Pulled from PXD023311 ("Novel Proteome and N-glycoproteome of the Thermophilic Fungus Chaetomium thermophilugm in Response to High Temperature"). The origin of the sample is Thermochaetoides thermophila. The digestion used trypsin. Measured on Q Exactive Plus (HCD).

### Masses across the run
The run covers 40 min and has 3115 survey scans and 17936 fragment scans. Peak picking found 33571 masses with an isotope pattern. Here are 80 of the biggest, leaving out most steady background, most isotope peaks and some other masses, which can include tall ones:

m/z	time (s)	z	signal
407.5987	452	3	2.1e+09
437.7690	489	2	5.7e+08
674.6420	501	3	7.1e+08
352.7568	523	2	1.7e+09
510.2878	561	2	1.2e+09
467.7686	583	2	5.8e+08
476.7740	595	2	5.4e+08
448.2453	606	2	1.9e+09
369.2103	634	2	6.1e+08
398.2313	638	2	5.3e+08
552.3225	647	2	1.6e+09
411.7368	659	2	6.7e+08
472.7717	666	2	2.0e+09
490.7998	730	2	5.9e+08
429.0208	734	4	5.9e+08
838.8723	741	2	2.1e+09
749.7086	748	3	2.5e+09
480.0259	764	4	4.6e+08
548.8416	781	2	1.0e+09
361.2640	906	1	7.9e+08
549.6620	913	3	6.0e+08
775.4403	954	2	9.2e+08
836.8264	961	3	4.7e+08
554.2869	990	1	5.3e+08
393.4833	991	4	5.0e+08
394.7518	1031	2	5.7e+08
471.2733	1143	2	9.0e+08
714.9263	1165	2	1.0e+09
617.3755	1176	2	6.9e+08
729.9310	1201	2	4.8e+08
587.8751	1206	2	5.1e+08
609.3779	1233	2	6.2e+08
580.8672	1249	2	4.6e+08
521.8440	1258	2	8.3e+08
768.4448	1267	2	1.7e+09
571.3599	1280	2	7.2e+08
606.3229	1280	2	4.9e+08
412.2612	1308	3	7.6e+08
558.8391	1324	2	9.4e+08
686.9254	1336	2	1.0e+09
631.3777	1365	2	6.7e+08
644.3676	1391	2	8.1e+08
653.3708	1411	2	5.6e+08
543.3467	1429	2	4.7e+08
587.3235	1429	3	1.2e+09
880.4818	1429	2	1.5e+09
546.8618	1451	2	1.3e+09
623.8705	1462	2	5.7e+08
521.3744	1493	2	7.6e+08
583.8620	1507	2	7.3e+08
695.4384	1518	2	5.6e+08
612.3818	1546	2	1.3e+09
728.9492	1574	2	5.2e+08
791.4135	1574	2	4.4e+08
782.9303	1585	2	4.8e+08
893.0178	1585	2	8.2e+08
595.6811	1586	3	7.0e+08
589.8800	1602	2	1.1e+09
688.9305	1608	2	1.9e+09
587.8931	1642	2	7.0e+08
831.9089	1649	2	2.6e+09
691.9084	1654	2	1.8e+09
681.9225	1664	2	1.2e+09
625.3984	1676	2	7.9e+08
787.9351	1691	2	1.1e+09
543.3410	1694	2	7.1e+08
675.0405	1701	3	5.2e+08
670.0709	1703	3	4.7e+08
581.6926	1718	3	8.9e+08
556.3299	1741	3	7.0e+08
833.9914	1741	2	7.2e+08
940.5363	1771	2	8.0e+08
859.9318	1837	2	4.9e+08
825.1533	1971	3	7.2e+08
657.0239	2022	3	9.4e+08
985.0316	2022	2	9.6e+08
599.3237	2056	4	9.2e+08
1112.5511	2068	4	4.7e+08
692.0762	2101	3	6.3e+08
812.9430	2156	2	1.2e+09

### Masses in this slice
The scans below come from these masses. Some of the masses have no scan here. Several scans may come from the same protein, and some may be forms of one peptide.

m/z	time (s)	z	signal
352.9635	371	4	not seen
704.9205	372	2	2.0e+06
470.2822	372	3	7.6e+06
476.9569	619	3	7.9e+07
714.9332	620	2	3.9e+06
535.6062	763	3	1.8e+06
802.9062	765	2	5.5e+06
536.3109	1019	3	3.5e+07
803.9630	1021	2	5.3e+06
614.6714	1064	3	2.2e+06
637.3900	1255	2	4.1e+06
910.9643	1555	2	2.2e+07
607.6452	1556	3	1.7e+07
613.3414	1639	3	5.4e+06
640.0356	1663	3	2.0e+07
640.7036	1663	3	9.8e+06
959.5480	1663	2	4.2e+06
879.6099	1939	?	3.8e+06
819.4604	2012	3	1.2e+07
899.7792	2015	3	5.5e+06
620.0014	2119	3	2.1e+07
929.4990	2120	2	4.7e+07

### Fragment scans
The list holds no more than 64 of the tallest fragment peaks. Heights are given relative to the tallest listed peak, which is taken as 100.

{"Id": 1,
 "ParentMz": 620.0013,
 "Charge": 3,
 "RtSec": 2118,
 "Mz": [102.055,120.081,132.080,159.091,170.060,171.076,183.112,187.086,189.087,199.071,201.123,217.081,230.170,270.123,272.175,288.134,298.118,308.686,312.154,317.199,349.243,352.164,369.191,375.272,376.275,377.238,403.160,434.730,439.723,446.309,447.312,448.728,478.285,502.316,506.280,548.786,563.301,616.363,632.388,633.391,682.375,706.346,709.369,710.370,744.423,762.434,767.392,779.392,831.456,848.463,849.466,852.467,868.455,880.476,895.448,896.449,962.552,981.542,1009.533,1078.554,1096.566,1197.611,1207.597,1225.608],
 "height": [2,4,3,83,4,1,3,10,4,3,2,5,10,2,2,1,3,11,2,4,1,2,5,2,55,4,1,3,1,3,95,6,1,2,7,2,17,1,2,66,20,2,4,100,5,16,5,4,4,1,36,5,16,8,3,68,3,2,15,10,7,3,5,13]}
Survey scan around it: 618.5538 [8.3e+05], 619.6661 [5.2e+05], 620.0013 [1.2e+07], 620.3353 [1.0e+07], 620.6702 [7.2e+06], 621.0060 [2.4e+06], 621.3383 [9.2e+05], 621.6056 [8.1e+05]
Suggested sequence: [+229.1629]-FEGFWLSEWAK[+229.1629], probability 99%
Protein: enoyl-[acyl-carrier-protein] reductase (CTHT_0013250, G0S1D9, Chaetomium thermophilum)
Fragment ions: y1+ 376.275 | y2+ 447.312 | y3+ 633.391 | y3++ 317.199 | y4+ 762.434 | y5+ 849.466 | y6+ 962.552 | b1+ 377.238 | b2+ 506.280 | b3+ 563.301 | b4+ 710.370 | b5+ 896.449 | b6+ 1009.533 | b7+ 1096.566 | b8+ 1225.608 | y3-NH3+ 616.363 | y3-NH3++ 308.686 | y4-H2O+ 744.423 | y5-H2O+ 831.456 | b7-H2O+ 1078.554 | b8-H2O+ 1207.597 | a1+ 349.243 | a2+ 478.285 | a4+ 682.375 | a5+ 868.455 | a6+ 981.542 | a8+ 1197.611 | LS-H2O internal 183.112 | SE-CO internal 189.087 | SE-H2O internal 199.071 | LS internal 201.123 | SE internal 217.081 | SEW internal 403.160 | E immonium 102.055 | F immonium 120.081 | W immonium 159.091 | intact tag 230.170

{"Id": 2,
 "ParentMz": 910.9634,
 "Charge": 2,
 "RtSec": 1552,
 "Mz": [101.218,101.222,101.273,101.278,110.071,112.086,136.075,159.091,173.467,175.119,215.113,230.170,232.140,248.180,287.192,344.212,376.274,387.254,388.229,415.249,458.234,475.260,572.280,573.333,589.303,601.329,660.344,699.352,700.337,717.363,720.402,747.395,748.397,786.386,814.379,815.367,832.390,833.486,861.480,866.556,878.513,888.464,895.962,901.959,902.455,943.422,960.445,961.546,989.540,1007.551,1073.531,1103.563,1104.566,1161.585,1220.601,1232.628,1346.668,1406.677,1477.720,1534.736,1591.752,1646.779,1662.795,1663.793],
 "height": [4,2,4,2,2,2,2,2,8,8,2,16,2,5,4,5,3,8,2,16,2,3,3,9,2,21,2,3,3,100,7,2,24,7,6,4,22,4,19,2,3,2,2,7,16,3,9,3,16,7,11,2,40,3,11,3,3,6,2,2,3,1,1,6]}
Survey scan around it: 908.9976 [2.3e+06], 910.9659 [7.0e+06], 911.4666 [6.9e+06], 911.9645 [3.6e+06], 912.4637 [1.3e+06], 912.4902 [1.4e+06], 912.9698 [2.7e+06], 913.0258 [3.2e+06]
Suggested sequence: [+229.1629]-GGAWFLQN[+0.9840]GANSGVGR, probability 99%
Protein: enoyl-[acyl-carrier-protein] reductase (CTHT_0013250, G0S1D9, Chaetomium thermophilum)
Fragment ions: y1+ 175.119 | y2+ 232.140 | y4+ 388.229 | y5+ 475.260 | y6+ 589.303 | y7+ 660.344 | y8+ 717.363 | y9+ 832.390 | y10+ 960.445 | y11+ 1073.531 | y12+ 1220.601 | y13+ 1406.677 | y14+ 1477.720 | y15+ 1534.736 | b1+ 287.192 | b2+ 344.212 | b3+ 415.249 | b4+ 601.329 | b5+ 748.397 | b6+ 861.480 | b7+ 989.540 | b8+ 1104.566 | b9+ 1161.585 | b10+ 1232.628 | b11+ 1346.668 | y2-NH3+ 215.113 | y5-NH3+ 458.234 | y6-NH3+ 572.280 | y8-H2O+ 699.352 | y8-NH3+ 700.337 | y9-H2O+ 814.379 | y9-NH3+ 815.367 | y10-NH3+ 943.422 | a3+ 387.254 | a4+ 573.333 | a5+ 720.402 | a6+ 833.486 | a7+ 961.546 | p-H2O++ 901.959 | p-NH3++ 902.455 | R-NH3 immonium 112.086 | W immonium 159.091 | intact tag 230.170

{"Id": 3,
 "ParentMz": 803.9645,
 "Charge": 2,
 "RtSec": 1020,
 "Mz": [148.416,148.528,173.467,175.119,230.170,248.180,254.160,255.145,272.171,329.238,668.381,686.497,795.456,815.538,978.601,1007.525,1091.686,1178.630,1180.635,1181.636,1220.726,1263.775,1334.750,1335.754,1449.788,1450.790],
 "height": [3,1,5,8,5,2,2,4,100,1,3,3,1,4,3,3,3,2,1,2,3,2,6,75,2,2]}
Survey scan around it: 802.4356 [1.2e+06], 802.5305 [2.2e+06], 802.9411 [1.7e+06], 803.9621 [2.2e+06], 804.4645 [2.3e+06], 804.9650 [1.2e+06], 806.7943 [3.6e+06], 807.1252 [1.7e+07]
Suggested sequence: [+229.1629]-VK[+229.1629]EYIEDPR, probability 99%
Protein: dihydrolipoyllysine-residue succinyltransferase (CTHT_0048180, G0SAX9, Chaetomium thermophilum)
Fragment ions: y1+ 175.119 | y2+ 272.171 | b1+ 329.238 | b2+ 686.497 | b3+ 815.538 | b4+ 978.601 | b5+ 1091.686 | b6+ 1220.726 | b7+ 1335.754 | b7++ 668.381 | y2-H2O+ 254.160 | y2-NH3+ 255.145 | p-NH3++ 795.456 | intact tag 230.170

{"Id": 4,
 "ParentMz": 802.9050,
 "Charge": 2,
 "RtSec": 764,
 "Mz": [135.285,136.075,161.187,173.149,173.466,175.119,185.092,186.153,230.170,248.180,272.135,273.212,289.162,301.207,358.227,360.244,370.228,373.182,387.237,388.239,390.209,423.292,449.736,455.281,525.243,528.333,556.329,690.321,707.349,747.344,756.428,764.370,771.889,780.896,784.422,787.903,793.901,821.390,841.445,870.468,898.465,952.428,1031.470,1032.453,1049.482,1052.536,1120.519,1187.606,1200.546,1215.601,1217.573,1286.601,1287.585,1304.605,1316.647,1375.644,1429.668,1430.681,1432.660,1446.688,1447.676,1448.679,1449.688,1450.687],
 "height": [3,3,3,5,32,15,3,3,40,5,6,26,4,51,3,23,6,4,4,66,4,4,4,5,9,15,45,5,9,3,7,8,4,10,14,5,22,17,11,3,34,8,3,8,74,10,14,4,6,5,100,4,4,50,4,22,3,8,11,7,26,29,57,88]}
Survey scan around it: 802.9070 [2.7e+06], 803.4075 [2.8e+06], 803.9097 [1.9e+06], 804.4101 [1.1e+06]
Suggested sequence: [+229.1629]-ASPAPMGGPGYTNR, probability 99%
Protein: PH-response regulator protein palI/RIM9 (CTHT_0012140, G0S129, Chaetomium thermophilum)
Fragment ions: y1+ 175.119 | y2+ 289.162 | y3+ 390.209 | y6+ 707.349 | y7+ 764.370 | y8+ 821.390 | y9+ 952.428 | y10+ 1049.482 | y10++ 525.243 | y11+ 1120.519 | y12+ 1217.573 | y13+ 1304.605 | b1+ 301.207 | b2+ 388.239 | b4+ 556.329 | b6+ 784.422 | b7+ 841.445 | b8+ 898.465 | b10+ 1052.536 | b11+ 1215.601 | b12+ 1316.647 | b13+ 1430.681 | y2-NH3+ 272.135 | y3-NH3+ 373.182 | y6-NH3+ 690.321 | y7-NH3+ 747.344 | y10-H2O+ 1031.470 | y10-NH3+ 1032.453 | y12-NH3+ 1200.546 | y13-H2O+ 1286.601 | y13-NH3+ 1287.585 | b2-H2O+ 370.228 | a1+ 273.212 | a2+ 360.244 | a4+ 528.333 | a6+ 756.428 | a8+ 870.468 | a11+ 1187.606 | p-H2O++ 793.901 | SP internal 185.092 | Y immonium 136.075 | intact tag 230.170

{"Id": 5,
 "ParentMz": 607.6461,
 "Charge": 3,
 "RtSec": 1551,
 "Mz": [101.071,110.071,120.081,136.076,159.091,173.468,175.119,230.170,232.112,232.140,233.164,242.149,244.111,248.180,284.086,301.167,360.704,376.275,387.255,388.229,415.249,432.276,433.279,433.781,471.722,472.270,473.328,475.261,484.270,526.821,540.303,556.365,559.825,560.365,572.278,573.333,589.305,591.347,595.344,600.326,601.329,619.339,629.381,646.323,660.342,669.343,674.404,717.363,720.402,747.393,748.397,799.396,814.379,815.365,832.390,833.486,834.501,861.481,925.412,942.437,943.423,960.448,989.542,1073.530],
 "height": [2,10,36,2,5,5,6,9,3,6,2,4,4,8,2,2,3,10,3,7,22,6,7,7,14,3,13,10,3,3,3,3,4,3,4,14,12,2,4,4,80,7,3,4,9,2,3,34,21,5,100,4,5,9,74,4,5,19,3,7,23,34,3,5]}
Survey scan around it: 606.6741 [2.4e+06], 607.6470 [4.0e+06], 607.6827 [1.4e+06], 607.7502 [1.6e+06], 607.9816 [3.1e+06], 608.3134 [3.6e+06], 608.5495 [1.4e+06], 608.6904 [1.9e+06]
The same neutral mass as scan 2, in a different charge state and at about the same time. Recurring here: scan 2's y4+, y5+, y6+, y7+, y8+, y9+, y10+ and y11+.
Suggested sequence: [+229.1629]-GGAWFLQN[+0.9840]GANSGVGR, probability 99%
Protein: enoyl-[acyl-carrier-protein] reductase (CTHT_0013250, G0S1D9, Chaetomium thermophilum)
Fragment ions: y1+ 175.119 | y2+ 232.140 | y4+ 388.229 | y5+ 475.261 | y6+ 589.305 | y7+ 660.342 | y8+ 717.363 | y9+ 832.390 | y10+ 960.448 | y11+ 1073.530 | b3+ 415.249 | b4+ 601.329 | b5+ 748.397 | b6+ 861.481 | b7+ 989.542 | y6-NH3+ 572.278 | y9-H2O+ 814.379 | y9-NH3+ 815.365 | y10-H2O+ 942.437 | y10-NH3+ 943.423 | y10-H2O++ 471.722 | a3+ 387.255 | a4+ 573.333 | a5+ 720.402 | a6+ 833.486 | LQ internal 242.149 | Q immonium 101.071 | F immonium 120.081 | W immonium 159.091 | intact tag 230.170

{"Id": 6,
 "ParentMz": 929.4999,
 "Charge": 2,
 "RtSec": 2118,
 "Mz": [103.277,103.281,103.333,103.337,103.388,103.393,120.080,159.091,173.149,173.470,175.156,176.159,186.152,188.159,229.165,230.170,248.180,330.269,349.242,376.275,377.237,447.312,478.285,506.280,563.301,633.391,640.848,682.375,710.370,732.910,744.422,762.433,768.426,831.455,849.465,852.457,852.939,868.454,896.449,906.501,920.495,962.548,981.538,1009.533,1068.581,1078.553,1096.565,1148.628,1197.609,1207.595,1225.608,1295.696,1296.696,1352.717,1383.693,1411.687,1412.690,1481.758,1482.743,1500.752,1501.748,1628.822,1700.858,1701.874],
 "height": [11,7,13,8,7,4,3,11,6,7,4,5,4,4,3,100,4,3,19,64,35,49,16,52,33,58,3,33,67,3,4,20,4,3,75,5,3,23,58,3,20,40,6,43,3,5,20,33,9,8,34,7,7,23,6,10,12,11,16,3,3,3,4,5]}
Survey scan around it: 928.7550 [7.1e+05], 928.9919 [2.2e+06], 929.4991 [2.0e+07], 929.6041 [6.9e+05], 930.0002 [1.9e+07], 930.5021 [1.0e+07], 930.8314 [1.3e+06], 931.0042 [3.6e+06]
The same neutral mass as scan 1, at another charge and at about the same time. Shared peaks include scan 1's b7+, b8+, y1+, y2+, y3+, y4+, y5+ and y6+.
Suggested sequence: [+229.1629]-FEGFWLSEWAK[+229.1629], probability 99%
Protein: enoyl-[acyl-carrier-protein] reductase (CTHT_0013250, G0S1D9, Chaetomium thermophilum)
Fragment ions: y1+ 376.275 | y2+ 447.312 | y3+ 633.391 | y4+ 762.433 | y5+ 849.465 | y6+ 962.548 | y7+ 1148.628 | y8+ 1295.696 | y9+ 1352.717 | y10+ 1481.758 | b1+ 377.237 | b2+ 506.280 | b3+ 563.301 | b4+ 710.370 | b5+ 896.449 | b6+ 1009.533 | b7+ 1096.565 | b8+ 1225.608 | b9+ 1411.687 | y4-H2O+ 744.422 | y5-H2O+ 831.455 | b7-H2O+ 1078.553 | b8-H2O+ 1207.595 | a1+ 349.242 | a2+ 478.285 | a4+ 682.375 | a5+ 868.454 | a6+ 981.538 | a8+ 1197.609 | a9+ 1383.693 | p-H2O++ 920.495 | F immonium 120.080 | W immonium 159.091 | intact tag 230.170 | y8+ M+1 1296.696 | b9+ M+1 1412.690

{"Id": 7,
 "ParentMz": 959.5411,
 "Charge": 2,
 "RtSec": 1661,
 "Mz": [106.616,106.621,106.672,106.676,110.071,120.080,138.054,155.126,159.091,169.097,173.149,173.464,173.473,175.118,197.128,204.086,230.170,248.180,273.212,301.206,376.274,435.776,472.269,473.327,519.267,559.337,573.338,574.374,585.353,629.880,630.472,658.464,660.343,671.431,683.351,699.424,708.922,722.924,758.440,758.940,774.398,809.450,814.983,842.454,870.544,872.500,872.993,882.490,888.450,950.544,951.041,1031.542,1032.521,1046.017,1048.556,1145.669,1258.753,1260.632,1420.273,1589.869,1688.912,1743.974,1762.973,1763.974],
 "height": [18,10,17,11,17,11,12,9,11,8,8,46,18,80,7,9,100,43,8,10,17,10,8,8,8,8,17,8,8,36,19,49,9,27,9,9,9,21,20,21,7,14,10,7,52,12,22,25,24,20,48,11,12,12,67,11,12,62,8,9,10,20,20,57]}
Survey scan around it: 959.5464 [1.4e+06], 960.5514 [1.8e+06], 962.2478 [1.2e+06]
Suggested sequence: [+229.1629]-AK[+229.1629]PDQFIWALDR, probability 90%
Protein: Hemerythrin-like domain-containing protein (CTHT_0020880, G0S3G0, Chaetomium thermophilum)
Fragment ions: y1+ 175.118 | y5+ 660.343 | y8+ 1048.556 | y10+ 1260.632 | y11++ 809.450 | b1+ 301.206 | b2+ 658.464 | b4+ 870.544 | b6+ 1145.669 | b6++ 573.338 | b7+ 1258.753 | b7++ 629.880 | b8++ 722.924 | b9++ 758.440 | b10++ 814.983 | b11+ 1743.974 | b11++ 872.500 | a1+ 273.212 | a2+ 630.472 | p-H2O++ 950.544 | p-NH3++ 951.041 | F immonium 120.080 | W immonium 159.091 | intact tag 230.170 | b9++ M+1 758.940

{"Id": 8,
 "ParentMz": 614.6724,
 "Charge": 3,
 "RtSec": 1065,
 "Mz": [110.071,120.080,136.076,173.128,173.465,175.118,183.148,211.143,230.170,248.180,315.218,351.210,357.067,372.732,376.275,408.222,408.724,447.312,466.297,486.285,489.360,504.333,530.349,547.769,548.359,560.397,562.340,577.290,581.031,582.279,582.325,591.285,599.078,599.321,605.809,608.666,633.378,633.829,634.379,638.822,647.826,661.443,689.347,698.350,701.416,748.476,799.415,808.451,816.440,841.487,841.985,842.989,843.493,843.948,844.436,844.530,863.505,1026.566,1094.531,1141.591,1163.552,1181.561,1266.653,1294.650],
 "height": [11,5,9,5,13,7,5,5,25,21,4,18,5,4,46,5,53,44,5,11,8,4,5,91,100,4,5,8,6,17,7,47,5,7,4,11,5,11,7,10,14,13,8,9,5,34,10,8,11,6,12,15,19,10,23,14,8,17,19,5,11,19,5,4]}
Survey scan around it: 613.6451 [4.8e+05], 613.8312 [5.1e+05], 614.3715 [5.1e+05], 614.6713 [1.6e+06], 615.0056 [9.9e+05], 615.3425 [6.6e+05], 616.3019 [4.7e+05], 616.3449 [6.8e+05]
Suggested sequence: [+229.1629]-RLSDDYDSITAK[+229.1629], probability 99%
Protein: Hemerythrin-like domain-containing protein (CTHT_0020880, G0S3G0, Chaetomium thermophilum)
Fragment ions: y1+ 376.275 | y2+ 447.312 | y3+ 548.359 | y4+ 661.443 | y5+ 748.476 | y6+ 863.505 | y7+ 1026.566 | y8+ 1141.591 | b4+ 701.416 | b4++ 351.210 | b5+ 816.440 | b5++ 408.724 | b7+ 1094.531 | b7++ 547.769 | b8+ 1181.561 | b8++ 591.285 | b9+ 1294.650 | b9++ 647.826 | b10++ 698.350 | y3-H2O+ 530.349 | b5-NH3+ 799.415 | b8-H2O+ 1163.552 | b8-H2O++ 582.279 | b9-H2O++ 638.822 | b10-H2O++ 689.347 | a9+ 1266.653 | p-H2O+++ 608.666 | Y immonium 136.076 | intact tag 230.170

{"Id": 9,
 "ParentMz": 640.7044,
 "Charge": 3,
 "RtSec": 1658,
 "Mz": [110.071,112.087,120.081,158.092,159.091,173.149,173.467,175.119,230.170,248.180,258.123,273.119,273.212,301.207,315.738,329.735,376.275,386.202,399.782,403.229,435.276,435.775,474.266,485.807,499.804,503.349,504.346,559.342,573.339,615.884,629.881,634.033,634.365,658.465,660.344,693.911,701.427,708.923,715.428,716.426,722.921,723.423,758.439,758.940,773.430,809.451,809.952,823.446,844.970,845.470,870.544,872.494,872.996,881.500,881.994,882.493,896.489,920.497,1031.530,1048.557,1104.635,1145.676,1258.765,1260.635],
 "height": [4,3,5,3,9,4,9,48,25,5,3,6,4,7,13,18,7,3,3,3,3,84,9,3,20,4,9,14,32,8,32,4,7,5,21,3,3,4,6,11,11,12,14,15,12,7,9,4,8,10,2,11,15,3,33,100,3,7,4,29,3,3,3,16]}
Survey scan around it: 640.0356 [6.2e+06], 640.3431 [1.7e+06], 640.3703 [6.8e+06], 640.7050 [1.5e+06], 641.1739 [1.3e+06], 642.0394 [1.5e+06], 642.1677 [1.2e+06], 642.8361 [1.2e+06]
Suggested sequence: [+229.1629]-AK[+229.1629]PDQFIWALDR with an M+2 precursor, probability 99%
Protein: Hemerythrin-like domain-containing protein (CTHT_0020880, G0S3G0, Chaetomium thermophilum)
Fragment ions: y1+ 175.119 | y3+ 403.229 | y4+ 474.266 | y5+ 660.344 | y6+ 773.430 | y7+ 920.497 | y8+ 1048.557 | y10+ 1260.635 | y11++ 809.451 | b1+ 301.207 | b2+ 658.465 | b2++ 329.735 | b4+ 870.544 | b4++ 435.775 | b5++ 499.804 | b6+ 1145.676 | b6++ 573.339 | b7+ 1258.765 | b7++ 629.881 | b8++ 722.921 | b9++ 758.439 | b11++ 872.494 | y1-NH3+ 158.092 | y2-NH3+ 273.119 | y3-NH3+ 386.202 | y8-NH3+ 1031.530 | a1+ 273.212 | p-H2O+++ 634.033 | p-NH3+++ 634.365 | WA internal 258.123 | R-NH3 immonium 112.087 | F immonium 120.081 | W immonium 159.091 | intact tag 230.170 | b8++ M+1 723.423 | b9++ M+1 758.940 | y11++ M+1 809.952 | b11++ M+1 872.996

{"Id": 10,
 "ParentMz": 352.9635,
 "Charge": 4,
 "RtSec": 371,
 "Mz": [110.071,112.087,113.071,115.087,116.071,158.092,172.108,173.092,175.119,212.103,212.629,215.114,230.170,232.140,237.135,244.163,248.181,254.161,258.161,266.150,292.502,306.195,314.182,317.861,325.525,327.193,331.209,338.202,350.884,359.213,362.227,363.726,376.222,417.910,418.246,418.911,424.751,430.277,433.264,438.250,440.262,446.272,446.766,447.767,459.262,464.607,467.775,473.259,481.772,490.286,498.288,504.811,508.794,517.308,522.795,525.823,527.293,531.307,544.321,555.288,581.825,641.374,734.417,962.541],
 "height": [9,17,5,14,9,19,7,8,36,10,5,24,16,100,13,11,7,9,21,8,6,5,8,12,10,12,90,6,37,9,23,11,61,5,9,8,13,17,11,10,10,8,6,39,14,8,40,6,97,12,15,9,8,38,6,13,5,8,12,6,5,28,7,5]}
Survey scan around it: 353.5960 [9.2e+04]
Suggested sequence: [+229.1629]-ERPRPNVVGR, probability 99%
Protein: ribose-phosphate diphosphokinase (CTHT_0035470, G0S6S9, Chaetomium thermophilum)
Fragment ions: y1+ 175.119 | y2+ 232.140 | y3+ 331.209 | y4+ 430.277 | y5+ 544.321 | y6+ 641.374 | y8++ 447.767 | y9++ 525.823 | y9+++ 350.884 | b1+ 359.213 | b2++ 258.161 | b5++ 433.264 | b6++ 490.286 | b6+++ 327.193 | y1-NH3+ 158.092 | y2-NH3+ 215.114 | y3-NH3+ 314.182 | y5-NH3+ 527.293 | y9-NH3++ 517.308 | b2-NH3+ 498.288 | b4-NH3++ 376.222 | b5-NH3++ 424.751 | b6-NH3+ 962.541 | b6-NH3++ 481.772 | b7-NH3++ 531.307 | PN internal 212.103 | RP internal 254.161 | R-NH3 immonium 112.087 | intact tag 230.170

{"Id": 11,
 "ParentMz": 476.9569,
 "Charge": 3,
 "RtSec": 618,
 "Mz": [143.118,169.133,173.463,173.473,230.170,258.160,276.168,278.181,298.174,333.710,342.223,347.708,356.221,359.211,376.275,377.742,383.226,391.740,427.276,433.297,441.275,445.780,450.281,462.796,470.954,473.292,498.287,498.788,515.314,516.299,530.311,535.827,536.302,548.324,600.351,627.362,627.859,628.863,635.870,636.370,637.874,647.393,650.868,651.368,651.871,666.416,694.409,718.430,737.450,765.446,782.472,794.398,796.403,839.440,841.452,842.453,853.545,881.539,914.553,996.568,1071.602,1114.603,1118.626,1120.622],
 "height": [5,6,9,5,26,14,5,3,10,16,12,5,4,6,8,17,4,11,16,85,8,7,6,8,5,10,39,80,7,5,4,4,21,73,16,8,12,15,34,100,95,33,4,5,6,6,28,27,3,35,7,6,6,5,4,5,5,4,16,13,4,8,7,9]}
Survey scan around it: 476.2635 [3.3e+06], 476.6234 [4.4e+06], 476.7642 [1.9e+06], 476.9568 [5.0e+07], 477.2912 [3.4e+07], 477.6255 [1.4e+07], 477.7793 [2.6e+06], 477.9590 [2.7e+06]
Suggested sequence: [+229.1629]-ERPVAVN[+0.9840]GK[+229.1629], probability 99%
Protein: dihydrolipoyllysine-residue succinyltransferase (CTHT_0048180, G0SAX9, Chaetomium thermophilum)
Fragment ions: y1+ 376.275 | y2+ 433.297 | y3+ 548.324 | y4+ 647.393 | y5+ 718.430 | y7+ 914.553 | y8++ 535.827 | b1+ 359.211 | b2+ 515.314 | b2++ 258.160 | b4++ 356.221 | b5+ 782.472 | b5++ 391.740 | b6+ 881.539 | b6++ 441.275 | b7+ 996.568 | b7++ 498.788 | y3-H2O+ 530.311 | b2-NH3+ 498.287 | b3-NH3++ 298.174 | b4-NH3+ 694.409 | b4-NH3++ 347.708 | b5-NH3+ 765.446 | b5-NH3++ 383.226 | a6+ 853.545 | p-H2O+++ 470.954 | intact tag 230.170

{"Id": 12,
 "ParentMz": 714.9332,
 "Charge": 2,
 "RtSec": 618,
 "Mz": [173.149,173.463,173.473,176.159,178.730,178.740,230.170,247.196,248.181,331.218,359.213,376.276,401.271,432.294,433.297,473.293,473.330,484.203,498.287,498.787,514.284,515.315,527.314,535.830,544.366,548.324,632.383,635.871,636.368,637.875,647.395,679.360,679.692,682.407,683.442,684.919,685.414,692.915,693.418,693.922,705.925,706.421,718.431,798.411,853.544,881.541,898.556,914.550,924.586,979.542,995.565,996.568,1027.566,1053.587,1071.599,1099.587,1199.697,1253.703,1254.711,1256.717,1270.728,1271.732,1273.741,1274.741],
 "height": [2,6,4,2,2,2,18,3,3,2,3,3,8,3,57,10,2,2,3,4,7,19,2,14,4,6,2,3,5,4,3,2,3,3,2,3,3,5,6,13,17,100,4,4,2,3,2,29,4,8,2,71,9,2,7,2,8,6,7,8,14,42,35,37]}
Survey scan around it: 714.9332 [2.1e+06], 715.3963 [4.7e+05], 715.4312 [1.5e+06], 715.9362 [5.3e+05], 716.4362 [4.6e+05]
The same neutral mass as scan 11, in a different charge state and at about the same time. The peaks in common include scan 11's b7++, y1+, y2+, y3+, y4+, y5+, y7+ and y8++.
Suggested sequence: [+229.1629]-ERPVAVN[+0.9840]GK[+229.1629], probability 99%
Protein: dihydrolipoyllysine-residue succinyltransferase (CTHT_0048180, G0SAX9, Chaetomium thermophilum)
Fragment ions: y1+ 376.276 | y2+ 433.297 | y3+ 548.324 | y4+ 647.395 | y5+ 718.431 | y7+ 914.550 | y8++ 535.830 | b1+ 359.213 | b2+ 515.315 | b6+ 881.541 | b7+ 996.568 | b7++ 498.787 | b8+ 1053.587 | y8-NH3++ 527.314 | b2-NH3+ 498.287 | b4-H2O+ 693.418 | b7-NH3+ 979.542 | a1+ 331.218 | a6+ 853.544 | p-H2O++ 705.925 | p-NH3++ 706.421 | intact tag 230.170

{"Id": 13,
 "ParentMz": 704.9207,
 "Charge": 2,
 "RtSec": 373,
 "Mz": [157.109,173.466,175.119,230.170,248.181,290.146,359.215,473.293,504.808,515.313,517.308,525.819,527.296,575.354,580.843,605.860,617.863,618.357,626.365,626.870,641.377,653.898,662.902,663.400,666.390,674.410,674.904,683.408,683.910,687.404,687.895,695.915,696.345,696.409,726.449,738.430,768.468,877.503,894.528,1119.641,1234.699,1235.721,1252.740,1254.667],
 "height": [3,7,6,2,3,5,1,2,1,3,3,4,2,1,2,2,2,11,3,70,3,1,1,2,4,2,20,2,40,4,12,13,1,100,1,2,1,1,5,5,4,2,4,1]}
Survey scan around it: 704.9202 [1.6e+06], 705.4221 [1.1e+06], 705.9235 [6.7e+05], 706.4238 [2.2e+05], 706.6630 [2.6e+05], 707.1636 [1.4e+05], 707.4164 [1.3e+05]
Same neutral mass as scan 10, at another charge and at about the same time. The peaks in common include that scan's b1+, y1+, y6+ and y9++.
Suggested sequence: [+229.1629]-ERPRPNVVGR, probability 90%
Protein: ribose-phosphate diphosphokinase (CTHT_0035470, G0S6S9, Chaetomium thermophilum)
Fragment ions: y1+ 175.119 | y6+ 641.377 | y8+ 894.528 | y9++ 525.819 | b1+ 359.215 | b2+ 515.313 | b4+ 768.468 | b9++ 617.863 | y1-H2O+ 157.109 | y5-NH3+ 527.296 | y8-NH3+ 877.503 | y9-NH3++ 517.308 | b8-NH3++ 580.843 | p-H2O++ 695.915 | p-NH3++ 696.409 | intact tag 230.170

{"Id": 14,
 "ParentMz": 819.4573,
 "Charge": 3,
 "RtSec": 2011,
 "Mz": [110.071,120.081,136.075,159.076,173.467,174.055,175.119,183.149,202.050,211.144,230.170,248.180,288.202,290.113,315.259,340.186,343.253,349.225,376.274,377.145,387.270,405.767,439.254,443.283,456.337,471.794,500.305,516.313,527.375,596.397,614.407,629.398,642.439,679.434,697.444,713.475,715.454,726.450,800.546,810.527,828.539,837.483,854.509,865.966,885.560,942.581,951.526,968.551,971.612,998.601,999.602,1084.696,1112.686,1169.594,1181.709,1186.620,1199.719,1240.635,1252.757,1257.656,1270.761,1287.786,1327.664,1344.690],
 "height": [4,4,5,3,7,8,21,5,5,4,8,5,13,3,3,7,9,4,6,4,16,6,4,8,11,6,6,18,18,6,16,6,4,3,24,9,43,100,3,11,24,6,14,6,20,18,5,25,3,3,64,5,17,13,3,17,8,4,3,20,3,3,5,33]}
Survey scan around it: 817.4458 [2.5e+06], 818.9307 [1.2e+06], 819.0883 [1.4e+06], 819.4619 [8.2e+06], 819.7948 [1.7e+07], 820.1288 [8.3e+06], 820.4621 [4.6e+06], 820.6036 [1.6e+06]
Suggested sequence: no peptide assigned

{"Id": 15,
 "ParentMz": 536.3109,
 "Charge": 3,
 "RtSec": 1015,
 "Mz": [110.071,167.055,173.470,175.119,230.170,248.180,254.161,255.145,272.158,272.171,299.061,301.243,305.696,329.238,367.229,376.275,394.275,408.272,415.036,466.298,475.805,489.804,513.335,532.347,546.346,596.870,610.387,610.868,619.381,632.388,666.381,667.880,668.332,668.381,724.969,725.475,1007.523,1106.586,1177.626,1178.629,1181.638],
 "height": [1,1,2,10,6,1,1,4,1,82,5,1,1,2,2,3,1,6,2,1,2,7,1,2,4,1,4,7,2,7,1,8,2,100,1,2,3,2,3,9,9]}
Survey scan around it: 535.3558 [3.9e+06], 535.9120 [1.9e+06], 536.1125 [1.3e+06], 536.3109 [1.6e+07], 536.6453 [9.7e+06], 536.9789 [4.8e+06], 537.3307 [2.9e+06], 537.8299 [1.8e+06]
The same neutral mass as scan 3, at another charge and at about the same time. Shared peaks include that scan's b1+, b7++, y1+ and y2+.
Suggested sequence: [+229.1629]-VK[+229.1629]EYIEDPR, probability 99%
Protein: dihydrolipoyllysine-residue succinyltransferase (CTHT_0048180, G0SAX9, Chaetomium thermophilum)
Fragment ions: y1+ 175.119 | y2+ 272.171 | b1+ 329.238 | b3++ 408.272 | b4++ 489.804 | b5++ 546.346 | b6++ 610.868 | b7++ 668.381 | y2-H2O+ 254.161 | y2-NH3+ 255.145 | a1+ 301.243 | intact tag 230.170

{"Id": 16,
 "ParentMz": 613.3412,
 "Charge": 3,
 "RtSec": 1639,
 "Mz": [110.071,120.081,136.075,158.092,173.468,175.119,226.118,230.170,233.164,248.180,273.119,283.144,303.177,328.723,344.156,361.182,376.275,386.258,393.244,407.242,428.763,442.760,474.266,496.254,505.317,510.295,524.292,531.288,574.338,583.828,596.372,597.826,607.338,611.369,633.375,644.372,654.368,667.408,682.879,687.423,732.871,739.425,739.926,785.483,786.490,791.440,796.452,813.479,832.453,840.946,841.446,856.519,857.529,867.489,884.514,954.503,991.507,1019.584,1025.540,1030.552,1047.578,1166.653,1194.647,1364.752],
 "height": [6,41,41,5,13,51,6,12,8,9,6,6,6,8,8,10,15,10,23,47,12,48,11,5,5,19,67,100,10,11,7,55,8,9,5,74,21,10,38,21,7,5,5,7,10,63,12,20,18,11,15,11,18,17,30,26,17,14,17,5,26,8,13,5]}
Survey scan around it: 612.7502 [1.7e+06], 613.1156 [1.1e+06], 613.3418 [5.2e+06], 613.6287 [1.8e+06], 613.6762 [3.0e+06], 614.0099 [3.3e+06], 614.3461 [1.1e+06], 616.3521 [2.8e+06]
Suggested sequence: [+229.1629]-RVGAAEAYFLGIADR, probability 99%
Protein: Uncharacterized protein (CTHT_0018780, G0S2X0, Chaetomium thermophilum)
Fragment ions: y1+ 175.119 | y3+ 361.182 | y4+ 474.266 | y5+ 531.288 | y6+ 644.372 | y7+ 791.440 | y8+ 954.503 | y9+ 1025.540 | b6+ 813.479 | b6++ 407.242 | b7+ 884.514 | b7++ 442.760 | b8+ 1047.578 | b8++ 524.292 | b9+ 1194.647 | b9++ 597.826 | b10++ 654.368 | b11+ 1364.752 | b11++ 682.879 | b12++ 739.425 | b14++ 832.453 | y1-NH3+ 158.092 | y2-NH3+ 273.119 | y3-NH3+ 344.156 | b4-NH3+ 596.372 | b5-NH3+ 667.408 | b6-NH3+ 796.452 | b7-NH3+ 867.489 | b8-NH3+ 1030.552 | a6+ 785.483 | a7+ 856.519 | a8+ 1019.584 | a9+ 1166.653 | p-H2O+++ 607.338 | F immonium 120.081 | Y immonium 136.075 | intact tag 230.170 | b12++ M+1 739.926

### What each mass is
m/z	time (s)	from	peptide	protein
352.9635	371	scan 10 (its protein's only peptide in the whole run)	[+229.1629]-ERPRPNVVGR	ribose-phosphate diphosphokinase (G0S6S9) (rests on one peptide)
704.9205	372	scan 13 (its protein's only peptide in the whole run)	[+229.1629]-ERPRPNVVGR	ribose-phosphate diphosphokinase (G0S6S9) (rests on one peptide)
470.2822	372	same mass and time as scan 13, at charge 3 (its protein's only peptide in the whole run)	[+229.1629]-ERPRPNVVGR	ribose-phosphate diphosphokinase (G0S6S9) (rests on one peptide)
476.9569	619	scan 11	[+229.1629]-ERPVAVN[+0.9840]GK[+229.1629]	dihydrolipoyllysine-residue succinyltransferase (G0SAX9)
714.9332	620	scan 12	[+229.1629]-ERPVAVN[+0.9840]GK[+229.1629]	dihydrolipoyllysine-residue succinyltransferase (G0SAX9)
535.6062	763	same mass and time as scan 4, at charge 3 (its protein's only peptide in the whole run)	[+229.1629]-ASPAPMGGPGYTNR	PH-response regulator protein palI/RIM9 (G0S129) (rests on one peptide)
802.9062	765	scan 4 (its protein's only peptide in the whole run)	[+229.1629]-ASPAPMGGPGYTNR	PH-response regulator protein palI/RIM9 (G0S129) (rests on one peptide)
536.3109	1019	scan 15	[+229.1629]-VK[+229.1629]EYIEDPR	dihydrolipoyllysine-residue succinyltransferase (G0SAX9)
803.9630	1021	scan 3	[+229.1629]-VK[+229.1629]EYIEDPR	dihydrolipoyllysine-residue succinyltransferase (G0SAX9)
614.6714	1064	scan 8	[+229.1629]-RLSDDYDSITAK[+229.1629]	Hemerythrin-like domain-containing protein (G0S3G0)
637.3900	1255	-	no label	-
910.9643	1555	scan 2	[+229.1629]-GGAWFLQN[+0.9840]GANSGVGR	enoyl-[acyl-carrier-protein] reductase (G0S1D9)
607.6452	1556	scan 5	[+229.1629]-GGAWFLQN[+0.9840]GANSGVGR	enoyl-[acyl-carrier-protein] reductase (G0S1D9)
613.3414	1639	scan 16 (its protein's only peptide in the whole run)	[+229.1629]-RVGAAEAYFLGIADR	Uncharacterized protein (G0S2X0) (rests on one peptide)
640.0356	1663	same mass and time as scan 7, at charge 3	[+229.1629]-AK[+229.1629]PDQFIWALDR	Hemerythrin-like domain-containing protein (G0S3G0)
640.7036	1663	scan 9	[+229.1629]-AK[+229.1629]PDQFIWALDR with an M+2 precursor	Hemerythrin-like domain-containing protein (G0S3G0)
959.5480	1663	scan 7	[+229.1629]-AK[+229.1629]PDQFIWALDR	Hemerythrin-like domain-containing protein (G0S3G0)
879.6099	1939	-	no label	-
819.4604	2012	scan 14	no label	-
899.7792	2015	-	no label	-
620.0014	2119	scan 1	[+229.1629]-FEGFWLSEWAK[+229.1629]	enoyl-[acyl-carrier-protein] reductase (G0S1D9)
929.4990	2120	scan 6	[+229.1629]-FEGFWLSEWAK[+229.1629]	enoyl-[acyl-carrier-protein] reductase (G0S1D9)

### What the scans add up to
- Scans 1, 2, 5 and 6: 2 peptides of enoyl-[acyl-carrier-protein] reductase (CTHT_0013250, G0S1D9, Chaetomium thermophilum). These scans cover residues 232-247 and 365-375 of its 439 residues.
- Scans 3, 11, 12 and 15: 2 peptides of dihydrolipoyllysine-residue succinyltransferase (CTHT_0048180, G0SAX9, Chaetomium thermophilum). These scans cover residues 370-378 and 408-416 of its 420 residues.
- Scans 7, 8 and 9: 2 peptides of Hemerythrin-like domain-containing protein (CTHT_0020880, G0S3G0, Chaetomium thermophilum). These scans cover residues 27-38 and 64-75 of its 171 residues.